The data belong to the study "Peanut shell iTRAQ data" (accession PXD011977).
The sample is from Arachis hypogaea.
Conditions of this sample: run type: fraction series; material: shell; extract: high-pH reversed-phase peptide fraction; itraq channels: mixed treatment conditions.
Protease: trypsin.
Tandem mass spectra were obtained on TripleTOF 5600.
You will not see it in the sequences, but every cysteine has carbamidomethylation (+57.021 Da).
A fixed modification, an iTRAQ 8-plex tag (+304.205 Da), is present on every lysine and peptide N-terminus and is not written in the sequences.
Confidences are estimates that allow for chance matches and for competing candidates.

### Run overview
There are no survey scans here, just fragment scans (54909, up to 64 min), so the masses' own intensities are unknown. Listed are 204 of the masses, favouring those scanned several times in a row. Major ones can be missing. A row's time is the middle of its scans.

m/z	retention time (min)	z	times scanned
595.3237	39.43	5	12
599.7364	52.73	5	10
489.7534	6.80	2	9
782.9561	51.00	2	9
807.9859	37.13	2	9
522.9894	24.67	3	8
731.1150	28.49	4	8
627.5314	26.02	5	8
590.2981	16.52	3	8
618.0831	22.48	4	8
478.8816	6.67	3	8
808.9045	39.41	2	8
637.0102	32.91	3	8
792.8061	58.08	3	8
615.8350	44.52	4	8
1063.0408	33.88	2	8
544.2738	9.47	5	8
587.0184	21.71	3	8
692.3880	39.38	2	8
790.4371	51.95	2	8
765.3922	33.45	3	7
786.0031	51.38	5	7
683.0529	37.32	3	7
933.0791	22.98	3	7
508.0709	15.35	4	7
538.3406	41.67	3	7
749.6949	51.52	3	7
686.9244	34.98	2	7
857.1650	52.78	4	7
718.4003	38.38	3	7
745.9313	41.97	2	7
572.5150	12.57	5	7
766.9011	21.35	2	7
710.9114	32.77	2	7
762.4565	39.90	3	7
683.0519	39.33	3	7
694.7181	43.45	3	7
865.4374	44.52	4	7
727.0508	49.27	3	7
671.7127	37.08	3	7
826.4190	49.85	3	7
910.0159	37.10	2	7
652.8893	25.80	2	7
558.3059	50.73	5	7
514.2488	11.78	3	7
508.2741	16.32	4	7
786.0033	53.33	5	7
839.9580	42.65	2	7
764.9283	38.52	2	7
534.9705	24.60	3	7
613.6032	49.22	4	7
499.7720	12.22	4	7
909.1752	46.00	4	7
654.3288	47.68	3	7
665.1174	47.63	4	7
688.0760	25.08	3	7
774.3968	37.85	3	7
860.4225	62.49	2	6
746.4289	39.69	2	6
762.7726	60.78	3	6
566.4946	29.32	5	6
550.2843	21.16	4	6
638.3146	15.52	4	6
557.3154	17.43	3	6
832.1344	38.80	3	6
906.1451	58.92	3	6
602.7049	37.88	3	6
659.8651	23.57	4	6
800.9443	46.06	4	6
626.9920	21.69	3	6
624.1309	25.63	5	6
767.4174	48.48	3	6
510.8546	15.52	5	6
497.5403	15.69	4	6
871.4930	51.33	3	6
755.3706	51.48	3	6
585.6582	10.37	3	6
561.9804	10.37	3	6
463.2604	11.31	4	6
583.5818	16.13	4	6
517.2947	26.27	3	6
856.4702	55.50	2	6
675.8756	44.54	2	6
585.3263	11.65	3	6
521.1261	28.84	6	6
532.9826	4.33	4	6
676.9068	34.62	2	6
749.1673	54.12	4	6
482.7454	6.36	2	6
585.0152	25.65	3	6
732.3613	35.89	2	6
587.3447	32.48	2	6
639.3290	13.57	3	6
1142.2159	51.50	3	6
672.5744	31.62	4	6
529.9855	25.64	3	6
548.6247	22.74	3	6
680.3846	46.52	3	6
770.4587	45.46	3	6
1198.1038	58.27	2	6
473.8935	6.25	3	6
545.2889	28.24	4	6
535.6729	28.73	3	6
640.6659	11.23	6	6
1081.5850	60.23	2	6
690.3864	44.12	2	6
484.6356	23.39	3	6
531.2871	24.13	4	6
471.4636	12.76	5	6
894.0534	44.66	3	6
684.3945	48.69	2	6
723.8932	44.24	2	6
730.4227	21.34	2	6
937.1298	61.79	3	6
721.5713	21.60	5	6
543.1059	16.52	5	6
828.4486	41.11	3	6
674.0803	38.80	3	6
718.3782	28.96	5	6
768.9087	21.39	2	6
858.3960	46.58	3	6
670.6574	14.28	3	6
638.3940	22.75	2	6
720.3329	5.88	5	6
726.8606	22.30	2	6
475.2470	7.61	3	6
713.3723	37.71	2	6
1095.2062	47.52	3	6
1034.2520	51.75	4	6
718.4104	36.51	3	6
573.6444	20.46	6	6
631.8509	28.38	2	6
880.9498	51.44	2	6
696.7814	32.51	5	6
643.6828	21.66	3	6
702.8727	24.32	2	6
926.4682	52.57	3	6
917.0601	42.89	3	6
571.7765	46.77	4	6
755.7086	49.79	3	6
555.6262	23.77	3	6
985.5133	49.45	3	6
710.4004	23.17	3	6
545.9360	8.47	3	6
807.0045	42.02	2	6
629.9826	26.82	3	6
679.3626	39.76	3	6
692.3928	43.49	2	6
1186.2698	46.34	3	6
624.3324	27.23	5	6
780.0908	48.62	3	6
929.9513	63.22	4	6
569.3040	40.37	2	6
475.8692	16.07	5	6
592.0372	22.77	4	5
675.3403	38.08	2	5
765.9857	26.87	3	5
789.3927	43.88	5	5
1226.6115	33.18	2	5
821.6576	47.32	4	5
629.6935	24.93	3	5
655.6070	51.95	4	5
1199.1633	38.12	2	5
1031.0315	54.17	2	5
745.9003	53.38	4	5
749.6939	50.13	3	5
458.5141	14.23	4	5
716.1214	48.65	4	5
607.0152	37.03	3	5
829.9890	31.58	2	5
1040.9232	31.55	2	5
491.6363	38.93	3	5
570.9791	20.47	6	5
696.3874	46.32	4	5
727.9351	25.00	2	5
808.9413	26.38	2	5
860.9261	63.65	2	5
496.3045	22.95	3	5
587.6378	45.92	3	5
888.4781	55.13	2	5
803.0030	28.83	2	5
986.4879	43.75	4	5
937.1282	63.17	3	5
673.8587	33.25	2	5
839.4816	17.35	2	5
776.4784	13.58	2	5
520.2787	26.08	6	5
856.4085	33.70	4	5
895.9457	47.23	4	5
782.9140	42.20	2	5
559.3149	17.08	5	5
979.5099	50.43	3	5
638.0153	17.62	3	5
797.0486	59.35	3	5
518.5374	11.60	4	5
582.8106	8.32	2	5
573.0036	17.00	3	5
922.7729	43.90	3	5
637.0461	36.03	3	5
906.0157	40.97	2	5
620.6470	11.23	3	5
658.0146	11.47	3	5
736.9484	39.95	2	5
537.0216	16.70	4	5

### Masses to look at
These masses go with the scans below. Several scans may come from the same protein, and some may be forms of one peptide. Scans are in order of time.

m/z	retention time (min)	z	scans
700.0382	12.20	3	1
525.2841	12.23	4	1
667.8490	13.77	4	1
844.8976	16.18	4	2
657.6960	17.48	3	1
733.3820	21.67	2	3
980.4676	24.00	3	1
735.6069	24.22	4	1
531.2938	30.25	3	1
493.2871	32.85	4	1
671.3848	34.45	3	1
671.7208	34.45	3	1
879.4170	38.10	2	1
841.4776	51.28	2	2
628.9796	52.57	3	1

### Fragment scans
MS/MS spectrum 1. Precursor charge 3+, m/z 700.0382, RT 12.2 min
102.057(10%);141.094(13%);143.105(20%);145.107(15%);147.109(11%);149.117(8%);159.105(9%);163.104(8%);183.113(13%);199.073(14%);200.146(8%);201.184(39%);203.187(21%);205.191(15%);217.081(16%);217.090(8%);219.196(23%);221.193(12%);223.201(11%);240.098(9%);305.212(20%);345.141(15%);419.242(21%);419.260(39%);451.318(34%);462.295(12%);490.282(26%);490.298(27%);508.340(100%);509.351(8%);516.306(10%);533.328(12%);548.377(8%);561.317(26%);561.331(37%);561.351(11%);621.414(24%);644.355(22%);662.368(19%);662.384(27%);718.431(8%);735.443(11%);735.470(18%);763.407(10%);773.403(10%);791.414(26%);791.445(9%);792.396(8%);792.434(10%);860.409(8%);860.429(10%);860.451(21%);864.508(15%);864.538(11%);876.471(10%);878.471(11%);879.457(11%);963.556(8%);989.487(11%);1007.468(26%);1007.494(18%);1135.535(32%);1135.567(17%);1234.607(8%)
Best hit: NAATESEQVENLGK
Conf.: 99%
Source protein: Low-temperature-induced 65 kDa protein (Ahy_A09g042483, A0A445BG34)
Peak assignments:
451.318: y1
508.340: y2
621.414: y3
735.470: y4
864.508: y5
419.260: b1
490.298: b2
561.331: b3
662.384: b4
791.414: b5
1007.494: b7
1135.567: b8
1234.607: b9
718.431: y4-NH3
644.355: b4-H2O
773.403: b5-H2O
860.451: b6-H2O
989.487: b7-H2O
462.295: a2
533.328: a3
199.073: ES-H2O internal
217.081: ES internal
345.141: SEQ internal
305.212: tag ion

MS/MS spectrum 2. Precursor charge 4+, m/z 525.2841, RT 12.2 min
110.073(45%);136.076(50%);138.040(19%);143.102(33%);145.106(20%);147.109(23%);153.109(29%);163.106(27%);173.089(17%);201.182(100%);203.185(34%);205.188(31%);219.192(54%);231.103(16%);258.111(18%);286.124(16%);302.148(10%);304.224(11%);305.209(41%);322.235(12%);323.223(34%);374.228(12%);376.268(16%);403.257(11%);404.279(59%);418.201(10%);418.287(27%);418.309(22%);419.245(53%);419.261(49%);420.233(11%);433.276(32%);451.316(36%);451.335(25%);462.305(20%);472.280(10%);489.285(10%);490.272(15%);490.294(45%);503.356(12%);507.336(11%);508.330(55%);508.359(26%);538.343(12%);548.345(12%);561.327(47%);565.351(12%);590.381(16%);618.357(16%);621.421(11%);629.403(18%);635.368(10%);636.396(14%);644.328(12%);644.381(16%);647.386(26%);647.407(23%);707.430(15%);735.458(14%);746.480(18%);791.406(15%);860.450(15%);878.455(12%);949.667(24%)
Same neutral mass as scan 1, in a different charge state and at about the same time. Shared peaks include scan 1's b1, b2, b3, b5, y1, y2, y3 and y4.
Best hit: NAATESEQVENLGK
Conf.: 99%
Source protein: Low-temperature-induced 65 kDa protein (Ahy_A09g042483, A0A445BG34)
Peak assignments:
451.316: y1
508.330: y2
621.421: y3
735.458: y4
419.261: b1
490.294: b2
561.327: b3
791.406: b5
878.455: b6
472.280: b2-H2O
860.450: b6-H2O
462.305: a2
305.209: tag ion

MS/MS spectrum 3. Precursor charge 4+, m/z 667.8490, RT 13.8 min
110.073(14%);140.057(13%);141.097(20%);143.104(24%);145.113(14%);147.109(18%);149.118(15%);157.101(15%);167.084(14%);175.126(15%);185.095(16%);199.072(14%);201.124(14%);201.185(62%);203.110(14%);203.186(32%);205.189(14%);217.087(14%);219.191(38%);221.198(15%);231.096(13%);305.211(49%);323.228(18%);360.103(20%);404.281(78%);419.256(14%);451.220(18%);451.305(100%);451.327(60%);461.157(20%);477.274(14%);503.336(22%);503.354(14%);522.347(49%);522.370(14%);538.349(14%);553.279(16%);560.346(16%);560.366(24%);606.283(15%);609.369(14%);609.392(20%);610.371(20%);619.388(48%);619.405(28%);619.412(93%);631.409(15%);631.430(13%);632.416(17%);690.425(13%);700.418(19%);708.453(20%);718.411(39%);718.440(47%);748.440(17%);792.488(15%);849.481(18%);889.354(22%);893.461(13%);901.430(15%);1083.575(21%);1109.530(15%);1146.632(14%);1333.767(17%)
Best hit: VVGASPTTETNEDITTEPAK
Conf.: 99%
Source protein: Low-temperature-induced 65 kDa protein (Ahy_A09g042483, A0A445BG34)
Peak assignments:
451.327: y1
522.347: y2
619.405: y3
748.440: y4
404.281: b1
503.354: b2
560.366: b3
631.409: b4
718.440: b5
1146.632: b9
700.418: b5-H2O
305.211: tag ion

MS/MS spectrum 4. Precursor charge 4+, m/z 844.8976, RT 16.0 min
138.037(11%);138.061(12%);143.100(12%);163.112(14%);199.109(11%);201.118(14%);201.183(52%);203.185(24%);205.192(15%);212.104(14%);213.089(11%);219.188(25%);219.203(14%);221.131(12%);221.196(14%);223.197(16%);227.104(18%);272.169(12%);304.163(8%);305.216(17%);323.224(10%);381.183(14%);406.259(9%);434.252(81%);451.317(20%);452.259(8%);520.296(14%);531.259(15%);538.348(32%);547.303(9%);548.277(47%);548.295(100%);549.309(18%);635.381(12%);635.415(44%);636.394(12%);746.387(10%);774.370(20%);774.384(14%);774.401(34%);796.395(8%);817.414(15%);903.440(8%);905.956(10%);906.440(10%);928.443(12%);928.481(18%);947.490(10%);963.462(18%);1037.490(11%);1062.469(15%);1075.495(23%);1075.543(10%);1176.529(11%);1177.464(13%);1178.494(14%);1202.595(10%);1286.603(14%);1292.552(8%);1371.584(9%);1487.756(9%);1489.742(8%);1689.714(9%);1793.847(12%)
Best hit: ENPEATEQTFNSN[Deamidated]ISRDEMENPSK
Conf.: 30%
Lower-ranked matches: ENPEATEQTFNSNISRDEMEN[Deamidated]PSK, 30%; ENPEATEQTFN[Deamidated]SNISRDEMENPSK, 10%
These differ only in where the modification sits.
Source protein: Low-temperature-induced 65 kDa protein (Ahy_A09g042483, A0A445BG34), if the peptide is right
Peak assignments for the leading candidate:
451.317: y1
538.348: y2
906.440: y13(2+)
963.462: y14(2+)
434.252: b1
548.295: b2
774.401: b4
1371.584: b21(2+)
796.395: y11-H2O(2+)
1793.847: y13-H2O
928.481: b6-H2O
1286.603: b9-H2O
406.259: a1
520.296: a2

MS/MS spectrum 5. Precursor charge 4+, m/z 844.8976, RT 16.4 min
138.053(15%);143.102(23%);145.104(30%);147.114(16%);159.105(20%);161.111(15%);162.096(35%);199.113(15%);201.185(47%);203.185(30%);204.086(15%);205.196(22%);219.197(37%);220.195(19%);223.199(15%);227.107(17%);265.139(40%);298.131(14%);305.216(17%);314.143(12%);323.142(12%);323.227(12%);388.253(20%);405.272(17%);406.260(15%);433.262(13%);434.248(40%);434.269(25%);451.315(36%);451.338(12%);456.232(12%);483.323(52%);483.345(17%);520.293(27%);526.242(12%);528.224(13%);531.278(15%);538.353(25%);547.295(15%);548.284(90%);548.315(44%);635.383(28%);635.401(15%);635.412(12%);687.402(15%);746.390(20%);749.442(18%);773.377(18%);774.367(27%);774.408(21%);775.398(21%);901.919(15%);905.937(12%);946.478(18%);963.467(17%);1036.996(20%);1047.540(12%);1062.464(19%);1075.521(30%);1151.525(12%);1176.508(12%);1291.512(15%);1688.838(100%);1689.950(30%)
Best hit: ENPEATEQTFN[Deamidated]SNISRDEMENPSK
Conf.: 65%
Lower-ranked matches: ENPEATEQTFNSN[Deamidated]ISRDEMENPSK, 15%
These differ only in where the modification sits.
Source protein: Low-temperature-induced 65 kDa protein (Ahy_A09g042483, A0A445BG34)
Peak assignments for the leading candidate:
451.315: y1
538.353: y2
635.401: y3
749.442: y4
905.937: y13(2+)
963.467: y14(2+)
1036.996: y15(2+)
434.248: b1
774.408: b4
946.478: b6
1075.521: b7
531.278: b2-NH3
406.260: a1
520.293: a2

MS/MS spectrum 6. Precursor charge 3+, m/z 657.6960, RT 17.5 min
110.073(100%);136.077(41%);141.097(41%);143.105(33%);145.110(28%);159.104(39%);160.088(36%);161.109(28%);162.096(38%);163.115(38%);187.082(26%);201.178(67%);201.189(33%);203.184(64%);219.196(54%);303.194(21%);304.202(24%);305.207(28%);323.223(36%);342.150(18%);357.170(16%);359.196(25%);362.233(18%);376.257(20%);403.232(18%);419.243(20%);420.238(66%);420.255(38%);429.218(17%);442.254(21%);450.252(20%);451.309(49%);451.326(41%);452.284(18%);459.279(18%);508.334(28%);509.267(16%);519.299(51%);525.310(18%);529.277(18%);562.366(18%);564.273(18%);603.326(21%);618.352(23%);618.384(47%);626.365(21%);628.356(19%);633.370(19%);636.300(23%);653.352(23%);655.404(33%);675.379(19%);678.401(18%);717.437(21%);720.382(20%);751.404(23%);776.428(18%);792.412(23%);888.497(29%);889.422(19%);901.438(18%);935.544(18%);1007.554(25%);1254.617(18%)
Best hit: DVVVGGGFSGHGFK
Conf.: 99%
Source protein: FAD dependent oxidoreductase domain-containing protein (Ahy_B08g089678, A0A444XYK1)
Peak assignments:
451.326: y1
655.404: y3
776.428: y13(2+)
420.238: b1
519.299: b2
618.384: b3
717.437: b4
888.497: b7
110.073: immonium H

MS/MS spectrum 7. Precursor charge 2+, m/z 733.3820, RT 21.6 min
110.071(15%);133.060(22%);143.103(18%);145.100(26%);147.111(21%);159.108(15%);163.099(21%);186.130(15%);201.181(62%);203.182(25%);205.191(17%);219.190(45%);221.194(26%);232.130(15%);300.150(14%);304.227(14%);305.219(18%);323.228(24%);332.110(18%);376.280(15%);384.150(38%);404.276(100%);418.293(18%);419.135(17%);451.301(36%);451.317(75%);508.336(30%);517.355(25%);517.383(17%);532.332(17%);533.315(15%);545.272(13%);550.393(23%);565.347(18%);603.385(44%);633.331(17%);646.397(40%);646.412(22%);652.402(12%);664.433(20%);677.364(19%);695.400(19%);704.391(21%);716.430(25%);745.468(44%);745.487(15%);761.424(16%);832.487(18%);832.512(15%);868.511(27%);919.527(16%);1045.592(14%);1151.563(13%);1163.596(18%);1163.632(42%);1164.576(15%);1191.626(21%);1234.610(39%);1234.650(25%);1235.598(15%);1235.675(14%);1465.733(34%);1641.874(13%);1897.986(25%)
Best hit: VLEVSSEDAVN
Conf.: 99%
Source protein: Cysteine synthase (Ahy_B04g072149, A0A444ZMJ6)
Peak assignments:
133.060: y1
232.130: y2
404.276: b1
517.355: b2
646.412: b3
745.468: b4
832.512: b5
919.527: b6
1163.596: b8
1234.650: b9
376.280: a1
419.135: SSED internal

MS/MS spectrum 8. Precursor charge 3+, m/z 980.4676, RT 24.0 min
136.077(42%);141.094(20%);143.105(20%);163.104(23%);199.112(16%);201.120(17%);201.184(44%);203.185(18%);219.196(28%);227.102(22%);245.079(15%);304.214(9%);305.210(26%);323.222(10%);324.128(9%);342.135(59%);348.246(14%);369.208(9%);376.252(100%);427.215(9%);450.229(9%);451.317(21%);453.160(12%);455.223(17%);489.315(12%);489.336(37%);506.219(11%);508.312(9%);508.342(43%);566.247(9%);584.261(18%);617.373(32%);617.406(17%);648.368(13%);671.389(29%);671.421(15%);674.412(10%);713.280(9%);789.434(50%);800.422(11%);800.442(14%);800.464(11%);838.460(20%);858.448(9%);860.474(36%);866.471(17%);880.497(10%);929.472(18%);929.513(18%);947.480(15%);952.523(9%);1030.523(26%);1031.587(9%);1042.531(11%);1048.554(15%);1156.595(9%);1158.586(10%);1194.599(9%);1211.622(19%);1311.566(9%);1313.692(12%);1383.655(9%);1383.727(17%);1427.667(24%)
Best hit: AIQGDASTYTDEPEDLEEYGK
Conf.: 99%
Source protein: BSD domain-containing protein (Ahy_A06g026566, A0A445CKW8)
Peak assignments:
451.317: y1
508.342: y2
800.442: y4
929.472: y5
376.252: b1
489.336: b2
674.412: b4
789.434: b5
860.474: b6
1048.554: b8
1211.622: b9
1427.667: b11
929.513: b7-H2O
1194.599: b9-NH3
136.077: immonium Y
305.210: tag ion

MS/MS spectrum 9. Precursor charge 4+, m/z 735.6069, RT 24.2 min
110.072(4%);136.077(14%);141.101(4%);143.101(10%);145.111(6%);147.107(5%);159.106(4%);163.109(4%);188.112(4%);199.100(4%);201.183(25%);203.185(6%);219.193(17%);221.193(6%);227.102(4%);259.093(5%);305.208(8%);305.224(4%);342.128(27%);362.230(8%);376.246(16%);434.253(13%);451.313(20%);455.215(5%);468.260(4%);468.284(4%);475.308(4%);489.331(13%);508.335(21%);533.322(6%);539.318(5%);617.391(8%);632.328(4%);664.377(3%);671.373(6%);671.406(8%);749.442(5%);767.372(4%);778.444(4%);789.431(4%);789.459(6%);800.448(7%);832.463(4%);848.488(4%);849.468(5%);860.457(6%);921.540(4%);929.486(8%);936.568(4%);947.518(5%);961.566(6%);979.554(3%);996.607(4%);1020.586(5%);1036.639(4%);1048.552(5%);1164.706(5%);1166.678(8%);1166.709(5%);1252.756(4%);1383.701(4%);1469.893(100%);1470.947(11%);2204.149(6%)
The same neutral mass as scan 8, in a different charge state and at about the same time. Shared peaks include that scan's b1, b2, b5, b8, y1, y2, y4 and y5.
Best hit: AIQGDASTYTDEPEDLEEYGK
Conf.: 99%
Source protein: BSD domain-containing protein (Ahy_A06g026566, A0A445CKW8)
Peak assignments:
451.313: y1
508.335: y2
671.406: y3
800.448: y4
929.486: y5
1383.701: y9
376.246: b1
489.331: b2
617.391: b3
789.431: b5
947.518: b7
1048.552: b8
342.128: DEP internal
455.215: PEDL internal
136.077: immonium Y

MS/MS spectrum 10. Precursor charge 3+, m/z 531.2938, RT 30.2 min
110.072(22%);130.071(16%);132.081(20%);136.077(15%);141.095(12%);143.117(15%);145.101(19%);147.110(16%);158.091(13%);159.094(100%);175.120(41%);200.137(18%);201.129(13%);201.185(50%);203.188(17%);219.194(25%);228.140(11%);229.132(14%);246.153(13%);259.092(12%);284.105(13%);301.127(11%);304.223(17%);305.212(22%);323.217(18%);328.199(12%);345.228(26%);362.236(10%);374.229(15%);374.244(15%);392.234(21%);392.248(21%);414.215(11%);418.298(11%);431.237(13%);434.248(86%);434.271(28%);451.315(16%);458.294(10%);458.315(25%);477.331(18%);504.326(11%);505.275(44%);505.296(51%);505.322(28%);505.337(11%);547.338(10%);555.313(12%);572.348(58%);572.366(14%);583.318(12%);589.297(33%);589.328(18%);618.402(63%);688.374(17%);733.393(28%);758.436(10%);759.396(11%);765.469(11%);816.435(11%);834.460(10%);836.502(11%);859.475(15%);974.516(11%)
Best hit: EALDTWNIVAR
Conf.: 99%
Source protein: 1,3-beta-glucan synthase (Ahy_A03g014009, A0A445DWY8)
Peak assignments:
175.120: y1
246.153: y2
345.228: y3
458.315: y4
572.348: y5
758.436: y6
859.475: y7
974.516: y8
434.248: b1
505.296: b2
733.393: b4
834.460: b5
158.091: y1-NH3
229.132: y2-NH3
328.199: y3-NH3
816.435: b5-H2O
414.215: WNI internal
159.094: immonium W
305.212: tag ion

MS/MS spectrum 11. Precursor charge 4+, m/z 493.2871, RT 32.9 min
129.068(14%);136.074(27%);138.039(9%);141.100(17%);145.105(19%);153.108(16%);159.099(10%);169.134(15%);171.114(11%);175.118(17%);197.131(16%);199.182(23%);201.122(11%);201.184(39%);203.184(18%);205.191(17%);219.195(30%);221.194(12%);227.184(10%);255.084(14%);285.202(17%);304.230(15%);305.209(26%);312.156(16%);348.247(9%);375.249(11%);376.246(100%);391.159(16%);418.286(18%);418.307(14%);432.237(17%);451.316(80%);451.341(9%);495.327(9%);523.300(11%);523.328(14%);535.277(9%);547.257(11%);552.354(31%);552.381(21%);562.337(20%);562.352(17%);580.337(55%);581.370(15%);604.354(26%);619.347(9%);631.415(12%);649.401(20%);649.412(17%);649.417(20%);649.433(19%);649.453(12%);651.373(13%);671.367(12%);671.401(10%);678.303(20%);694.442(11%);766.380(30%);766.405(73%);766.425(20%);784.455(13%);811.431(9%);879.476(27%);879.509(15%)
Best hit: AFGADLILTDPTK
Conf.: 95%
Source protein: Cysteine synthase (Ahy_B04g072149, A0A444ZMJ6)
Peak assignments:
451.316: y1
649.417: y3
376.246: b1
523.328: b2
580.337: b3
651.373: b4
766.405: b5
879.476: b6
631.415: y3-H2O
562.337: b3-H2O
495.327: a2
552.354: a3
391.159: FGAD internal
305.209: tag ion

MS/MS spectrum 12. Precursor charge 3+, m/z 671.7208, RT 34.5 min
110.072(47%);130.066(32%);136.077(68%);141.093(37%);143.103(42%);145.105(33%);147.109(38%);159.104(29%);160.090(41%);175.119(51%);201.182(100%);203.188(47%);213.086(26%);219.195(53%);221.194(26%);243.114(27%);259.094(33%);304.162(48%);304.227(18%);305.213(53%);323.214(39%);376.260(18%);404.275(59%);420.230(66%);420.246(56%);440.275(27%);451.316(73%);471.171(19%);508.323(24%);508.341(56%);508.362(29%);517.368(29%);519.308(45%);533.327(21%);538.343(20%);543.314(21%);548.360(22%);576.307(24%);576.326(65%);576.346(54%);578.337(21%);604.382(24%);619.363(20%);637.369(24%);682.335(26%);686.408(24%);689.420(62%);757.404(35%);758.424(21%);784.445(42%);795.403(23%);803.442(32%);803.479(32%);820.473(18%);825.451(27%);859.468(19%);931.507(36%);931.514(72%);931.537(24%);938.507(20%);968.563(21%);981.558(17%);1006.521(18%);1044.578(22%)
Best hit: DVGLNQIALFEGK at M+1
Conf.: 99%
Source protein: 1,3-beta-glucan synthase (Ahy_A03g014009, A0A445DWY8)
Peak assignments:
451.316: y1
508.341: y2
784.445: y4
968.563: y6
420.246: b1
519.308: b2
576.326: b3
689.420: b4
803.442: b5
931.514: b6
619.363: y3-H2O
305.213: tag ion

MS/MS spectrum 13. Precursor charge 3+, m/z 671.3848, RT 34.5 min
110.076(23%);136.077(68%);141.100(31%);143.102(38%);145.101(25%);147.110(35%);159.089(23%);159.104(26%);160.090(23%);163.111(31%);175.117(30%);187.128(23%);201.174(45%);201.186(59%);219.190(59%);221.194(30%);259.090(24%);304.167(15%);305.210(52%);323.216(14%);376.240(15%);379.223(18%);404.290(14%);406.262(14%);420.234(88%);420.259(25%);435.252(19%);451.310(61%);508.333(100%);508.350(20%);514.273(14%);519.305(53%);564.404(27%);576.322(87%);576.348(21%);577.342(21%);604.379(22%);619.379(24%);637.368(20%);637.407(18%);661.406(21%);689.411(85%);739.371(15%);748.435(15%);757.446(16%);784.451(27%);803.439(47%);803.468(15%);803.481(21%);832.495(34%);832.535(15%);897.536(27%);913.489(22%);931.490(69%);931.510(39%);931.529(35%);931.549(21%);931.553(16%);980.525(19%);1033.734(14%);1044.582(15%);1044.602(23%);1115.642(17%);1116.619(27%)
Best hit: DVGLNQIALFEGK
Conf.: 99%
Source protein: 1,3-beta-glucan synthase (Ahy_A03g014009, A0A445DWY8)
Peak assignments:
451.310: y1
508.333: y2
784.451: y4
897.536: y5
420.234: b1
519.305: b2
576.322: b3
689.411: b4
803.468: b5
931.510: b6
1044.602: b7
1115.642: b8
619.379: y3-H2O
913.489: b6-H2O
305.210: tag ion

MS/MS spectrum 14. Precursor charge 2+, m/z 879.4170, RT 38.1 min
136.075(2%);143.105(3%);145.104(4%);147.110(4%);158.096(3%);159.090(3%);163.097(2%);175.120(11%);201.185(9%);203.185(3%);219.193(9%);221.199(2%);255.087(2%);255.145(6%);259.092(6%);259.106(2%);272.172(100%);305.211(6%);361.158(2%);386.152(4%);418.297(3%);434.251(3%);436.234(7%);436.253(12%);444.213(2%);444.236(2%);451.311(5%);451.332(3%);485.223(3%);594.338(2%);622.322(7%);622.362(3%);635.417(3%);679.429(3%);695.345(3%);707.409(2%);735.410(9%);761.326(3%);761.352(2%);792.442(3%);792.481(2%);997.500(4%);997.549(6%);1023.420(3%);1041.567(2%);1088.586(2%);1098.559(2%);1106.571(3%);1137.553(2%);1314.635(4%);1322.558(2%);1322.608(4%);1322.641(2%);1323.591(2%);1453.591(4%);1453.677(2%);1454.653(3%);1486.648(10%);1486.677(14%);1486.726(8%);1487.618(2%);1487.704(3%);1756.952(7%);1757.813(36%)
Best hit: MWIFDTTDGDPR
Conf.: 99%
Source protein: Uncharacterized protein (Ahy_A01g004771, A0A445EX65)
Peak assignments:
175.120: y1
272.172: y2
444.213: y4
761.352: y7
1023.420: y9
1322.608: y11
436.253: b1
622.322: b2
735.410: b3
997.500: b5
1098.559: b6
1314.635: b8
1486.677: b10
255.145: y2-NH3
594.338: a2
707.409: a3
159.090: immonium W
305.211: tag ion

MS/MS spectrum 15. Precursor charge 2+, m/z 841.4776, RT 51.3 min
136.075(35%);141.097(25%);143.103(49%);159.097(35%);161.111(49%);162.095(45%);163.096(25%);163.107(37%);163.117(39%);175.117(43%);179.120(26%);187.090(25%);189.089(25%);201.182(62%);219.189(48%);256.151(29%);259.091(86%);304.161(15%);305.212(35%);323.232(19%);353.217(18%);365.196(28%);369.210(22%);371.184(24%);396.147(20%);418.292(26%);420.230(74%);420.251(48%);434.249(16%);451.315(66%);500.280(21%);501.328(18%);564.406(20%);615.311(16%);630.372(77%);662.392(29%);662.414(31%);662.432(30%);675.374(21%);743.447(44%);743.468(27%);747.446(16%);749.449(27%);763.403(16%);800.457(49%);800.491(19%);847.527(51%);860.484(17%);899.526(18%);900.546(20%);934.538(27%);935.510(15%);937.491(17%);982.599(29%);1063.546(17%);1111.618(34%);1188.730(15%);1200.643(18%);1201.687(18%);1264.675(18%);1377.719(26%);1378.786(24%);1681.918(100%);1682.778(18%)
Best hit: LTLDFLGVGGMVR
Conf.: 90%
Source protein: Protein indeterminate-domain 4 (DS421_19g664480, A0A6B9VCV6)
Peak assignments:
175.117: y1
675.374: y7
935.510: y9
1264.675: y12
418.292: b1
747.446: b4
501.328: b2-H2O
305.212: tag ion

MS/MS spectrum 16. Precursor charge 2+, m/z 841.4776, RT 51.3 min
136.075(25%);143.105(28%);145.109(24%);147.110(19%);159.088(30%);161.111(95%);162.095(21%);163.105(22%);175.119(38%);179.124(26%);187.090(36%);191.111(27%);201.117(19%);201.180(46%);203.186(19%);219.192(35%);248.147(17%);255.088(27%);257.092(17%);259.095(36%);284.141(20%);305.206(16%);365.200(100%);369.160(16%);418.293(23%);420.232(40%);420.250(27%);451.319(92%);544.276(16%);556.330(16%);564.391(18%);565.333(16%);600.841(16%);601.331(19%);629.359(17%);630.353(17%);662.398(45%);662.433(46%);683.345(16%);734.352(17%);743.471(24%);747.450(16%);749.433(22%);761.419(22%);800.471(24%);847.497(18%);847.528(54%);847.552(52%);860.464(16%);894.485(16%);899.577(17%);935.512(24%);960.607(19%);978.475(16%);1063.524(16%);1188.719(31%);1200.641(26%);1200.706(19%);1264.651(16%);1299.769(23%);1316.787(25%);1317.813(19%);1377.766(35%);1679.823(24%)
Same precursor as scan 15 and at about the same time. Shared peaks include scan 15's b1, b4, y1, y9 and y12.
Best hit: LTLDFLGVGGMVR
Conf.: 90%
Source protein: Protein indeterminate-domain 4 (DS421_19g664480, A0A6B9VCV6)
Peak assignments:
175.119: y1
935.512: y9
1264.651: y12
418.293: b1
747.450: b4

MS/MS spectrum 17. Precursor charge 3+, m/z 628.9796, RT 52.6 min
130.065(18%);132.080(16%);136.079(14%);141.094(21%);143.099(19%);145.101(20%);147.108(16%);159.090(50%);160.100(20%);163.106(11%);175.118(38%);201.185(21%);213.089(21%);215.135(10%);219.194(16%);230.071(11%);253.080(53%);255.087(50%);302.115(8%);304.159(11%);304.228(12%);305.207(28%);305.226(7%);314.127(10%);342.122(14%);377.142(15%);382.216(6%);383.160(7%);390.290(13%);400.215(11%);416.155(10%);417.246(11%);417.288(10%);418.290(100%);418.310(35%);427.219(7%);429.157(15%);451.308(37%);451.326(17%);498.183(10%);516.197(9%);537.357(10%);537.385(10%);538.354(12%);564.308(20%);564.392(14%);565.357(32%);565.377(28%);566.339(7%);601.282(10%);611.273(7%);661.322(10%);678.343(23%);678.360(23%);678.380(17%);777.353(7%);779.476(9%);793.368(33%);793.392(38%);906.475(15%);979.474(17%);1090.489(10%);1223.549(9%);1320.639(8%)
Best hit: IFPDEWDNFLER
Conf.: 99%
Source protein: 1,3-beta-glucan synthase (Ahy_A03g014009, A0A445DWY8)
Peak assignments:
175.118: y1
304.159: y2
417.246: y3
564.308: y4
678.360: y5
793.392: y6
979.474: y7
1223.549: y9
418.290: b1
565.357: b2
906.475: b5
400.215: y3-NH3
661.322: y5-NH3
1090.489: y8-H2O
377.142: DNF internal
416.155: WDN internal
159.090: immonium W

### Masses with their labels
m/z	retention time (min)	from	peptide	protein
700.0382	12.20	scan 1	NAATESEQVENLGK	Low-temperature-induced 65 kDa protein (A0A445BG34)
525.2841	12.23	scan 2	NAATESEQVENLGK	Low-temperature-induced 65 kDa protein (A0A445BG34)
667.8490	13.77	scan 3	VVGASPTTETNEDITTEPAK	Low-temperature-induced 65 kDa protein (A0A445BG34)
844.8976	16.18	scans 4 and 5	ENPEATEQTFN[Deamidated]SNISRDEMENPSK (site uncertain)	Low-temperature-induced 65 kDa protein (A0A445BG34)
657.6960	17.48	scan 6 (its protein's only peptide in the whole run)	DVVVGGGFSGHGFK	FAD dependent oxidoreductase domain-containing protein (A0A444XYK1) (rests on one peptide)
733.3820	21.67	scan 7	VLEVSSEDAVN	Cysteine synthase (A0A444ZMJ6)
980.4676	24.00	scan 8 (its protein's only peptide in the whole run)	AIQGDASTYTDEPEDLEEYGK	BSD domain-containing protein (A0A445CKW8) (rests on one peptide)
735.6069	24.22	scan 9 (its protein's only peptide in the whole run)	AIQGDASTYTDEPEDLEEYGK	BSD domain-containing protein (A0A445CKW8) (rests on one peptide)
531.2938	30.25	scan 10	EALDTWNIVAR	1,3-beta-glucan synthase (A0A445DWY8)
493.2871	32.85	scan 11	AFGADLILTDPTK	Cysteine synthase (A0A444ZMJ6)
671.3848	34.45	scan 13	DVGLNQIALFEGK	1,3-beta-glucan synthase (A0A445DWY8)
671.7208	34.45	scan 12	DVGLNQIALFEGK at M+1	1,3-beta-glucan synthase (A0A445DWY8)
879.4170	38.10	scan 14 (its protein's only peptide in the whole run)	MWIFDTTDGDPR	Uncharacterized protein (A0A445EX65) (rests on one peptide)
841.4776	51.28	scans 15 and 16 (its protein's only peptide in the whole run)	LTLDFLGVGGMVR	Protein indeterminate-domain 4 (A0A6B9VCV6) (rests on one peptide)
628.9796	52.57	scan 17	IFPDEWDNFLER	1,3-beta-glucan synthase (A0A445DWY8)

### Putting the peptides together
- Scans 1, 2, 3 and 5: 3 peptides of Low-temperature-induced 65 kDa protein (Ahy_A09g042483, A0A445BG34). These scans cover residues 120-133, 254-273 and 422-445 of its 676 residues. Scan 4 may belong here too.
- Scans 7 and 11: 2 peptides of Cysteine synthase (Ahy_B04g072149, A0A444ZMJ6). These scans cover residues 166-178 and 302-312 of its 383 residues.
- Scans 10, 12, 13 and 17: 3 peptides of 1,3-beta-glucan synthase (Ahy_A03g014009, A0A445DWY8). These scans cover residues 985-995, 1102-1113 and 1436-1448 of its 1909 residues.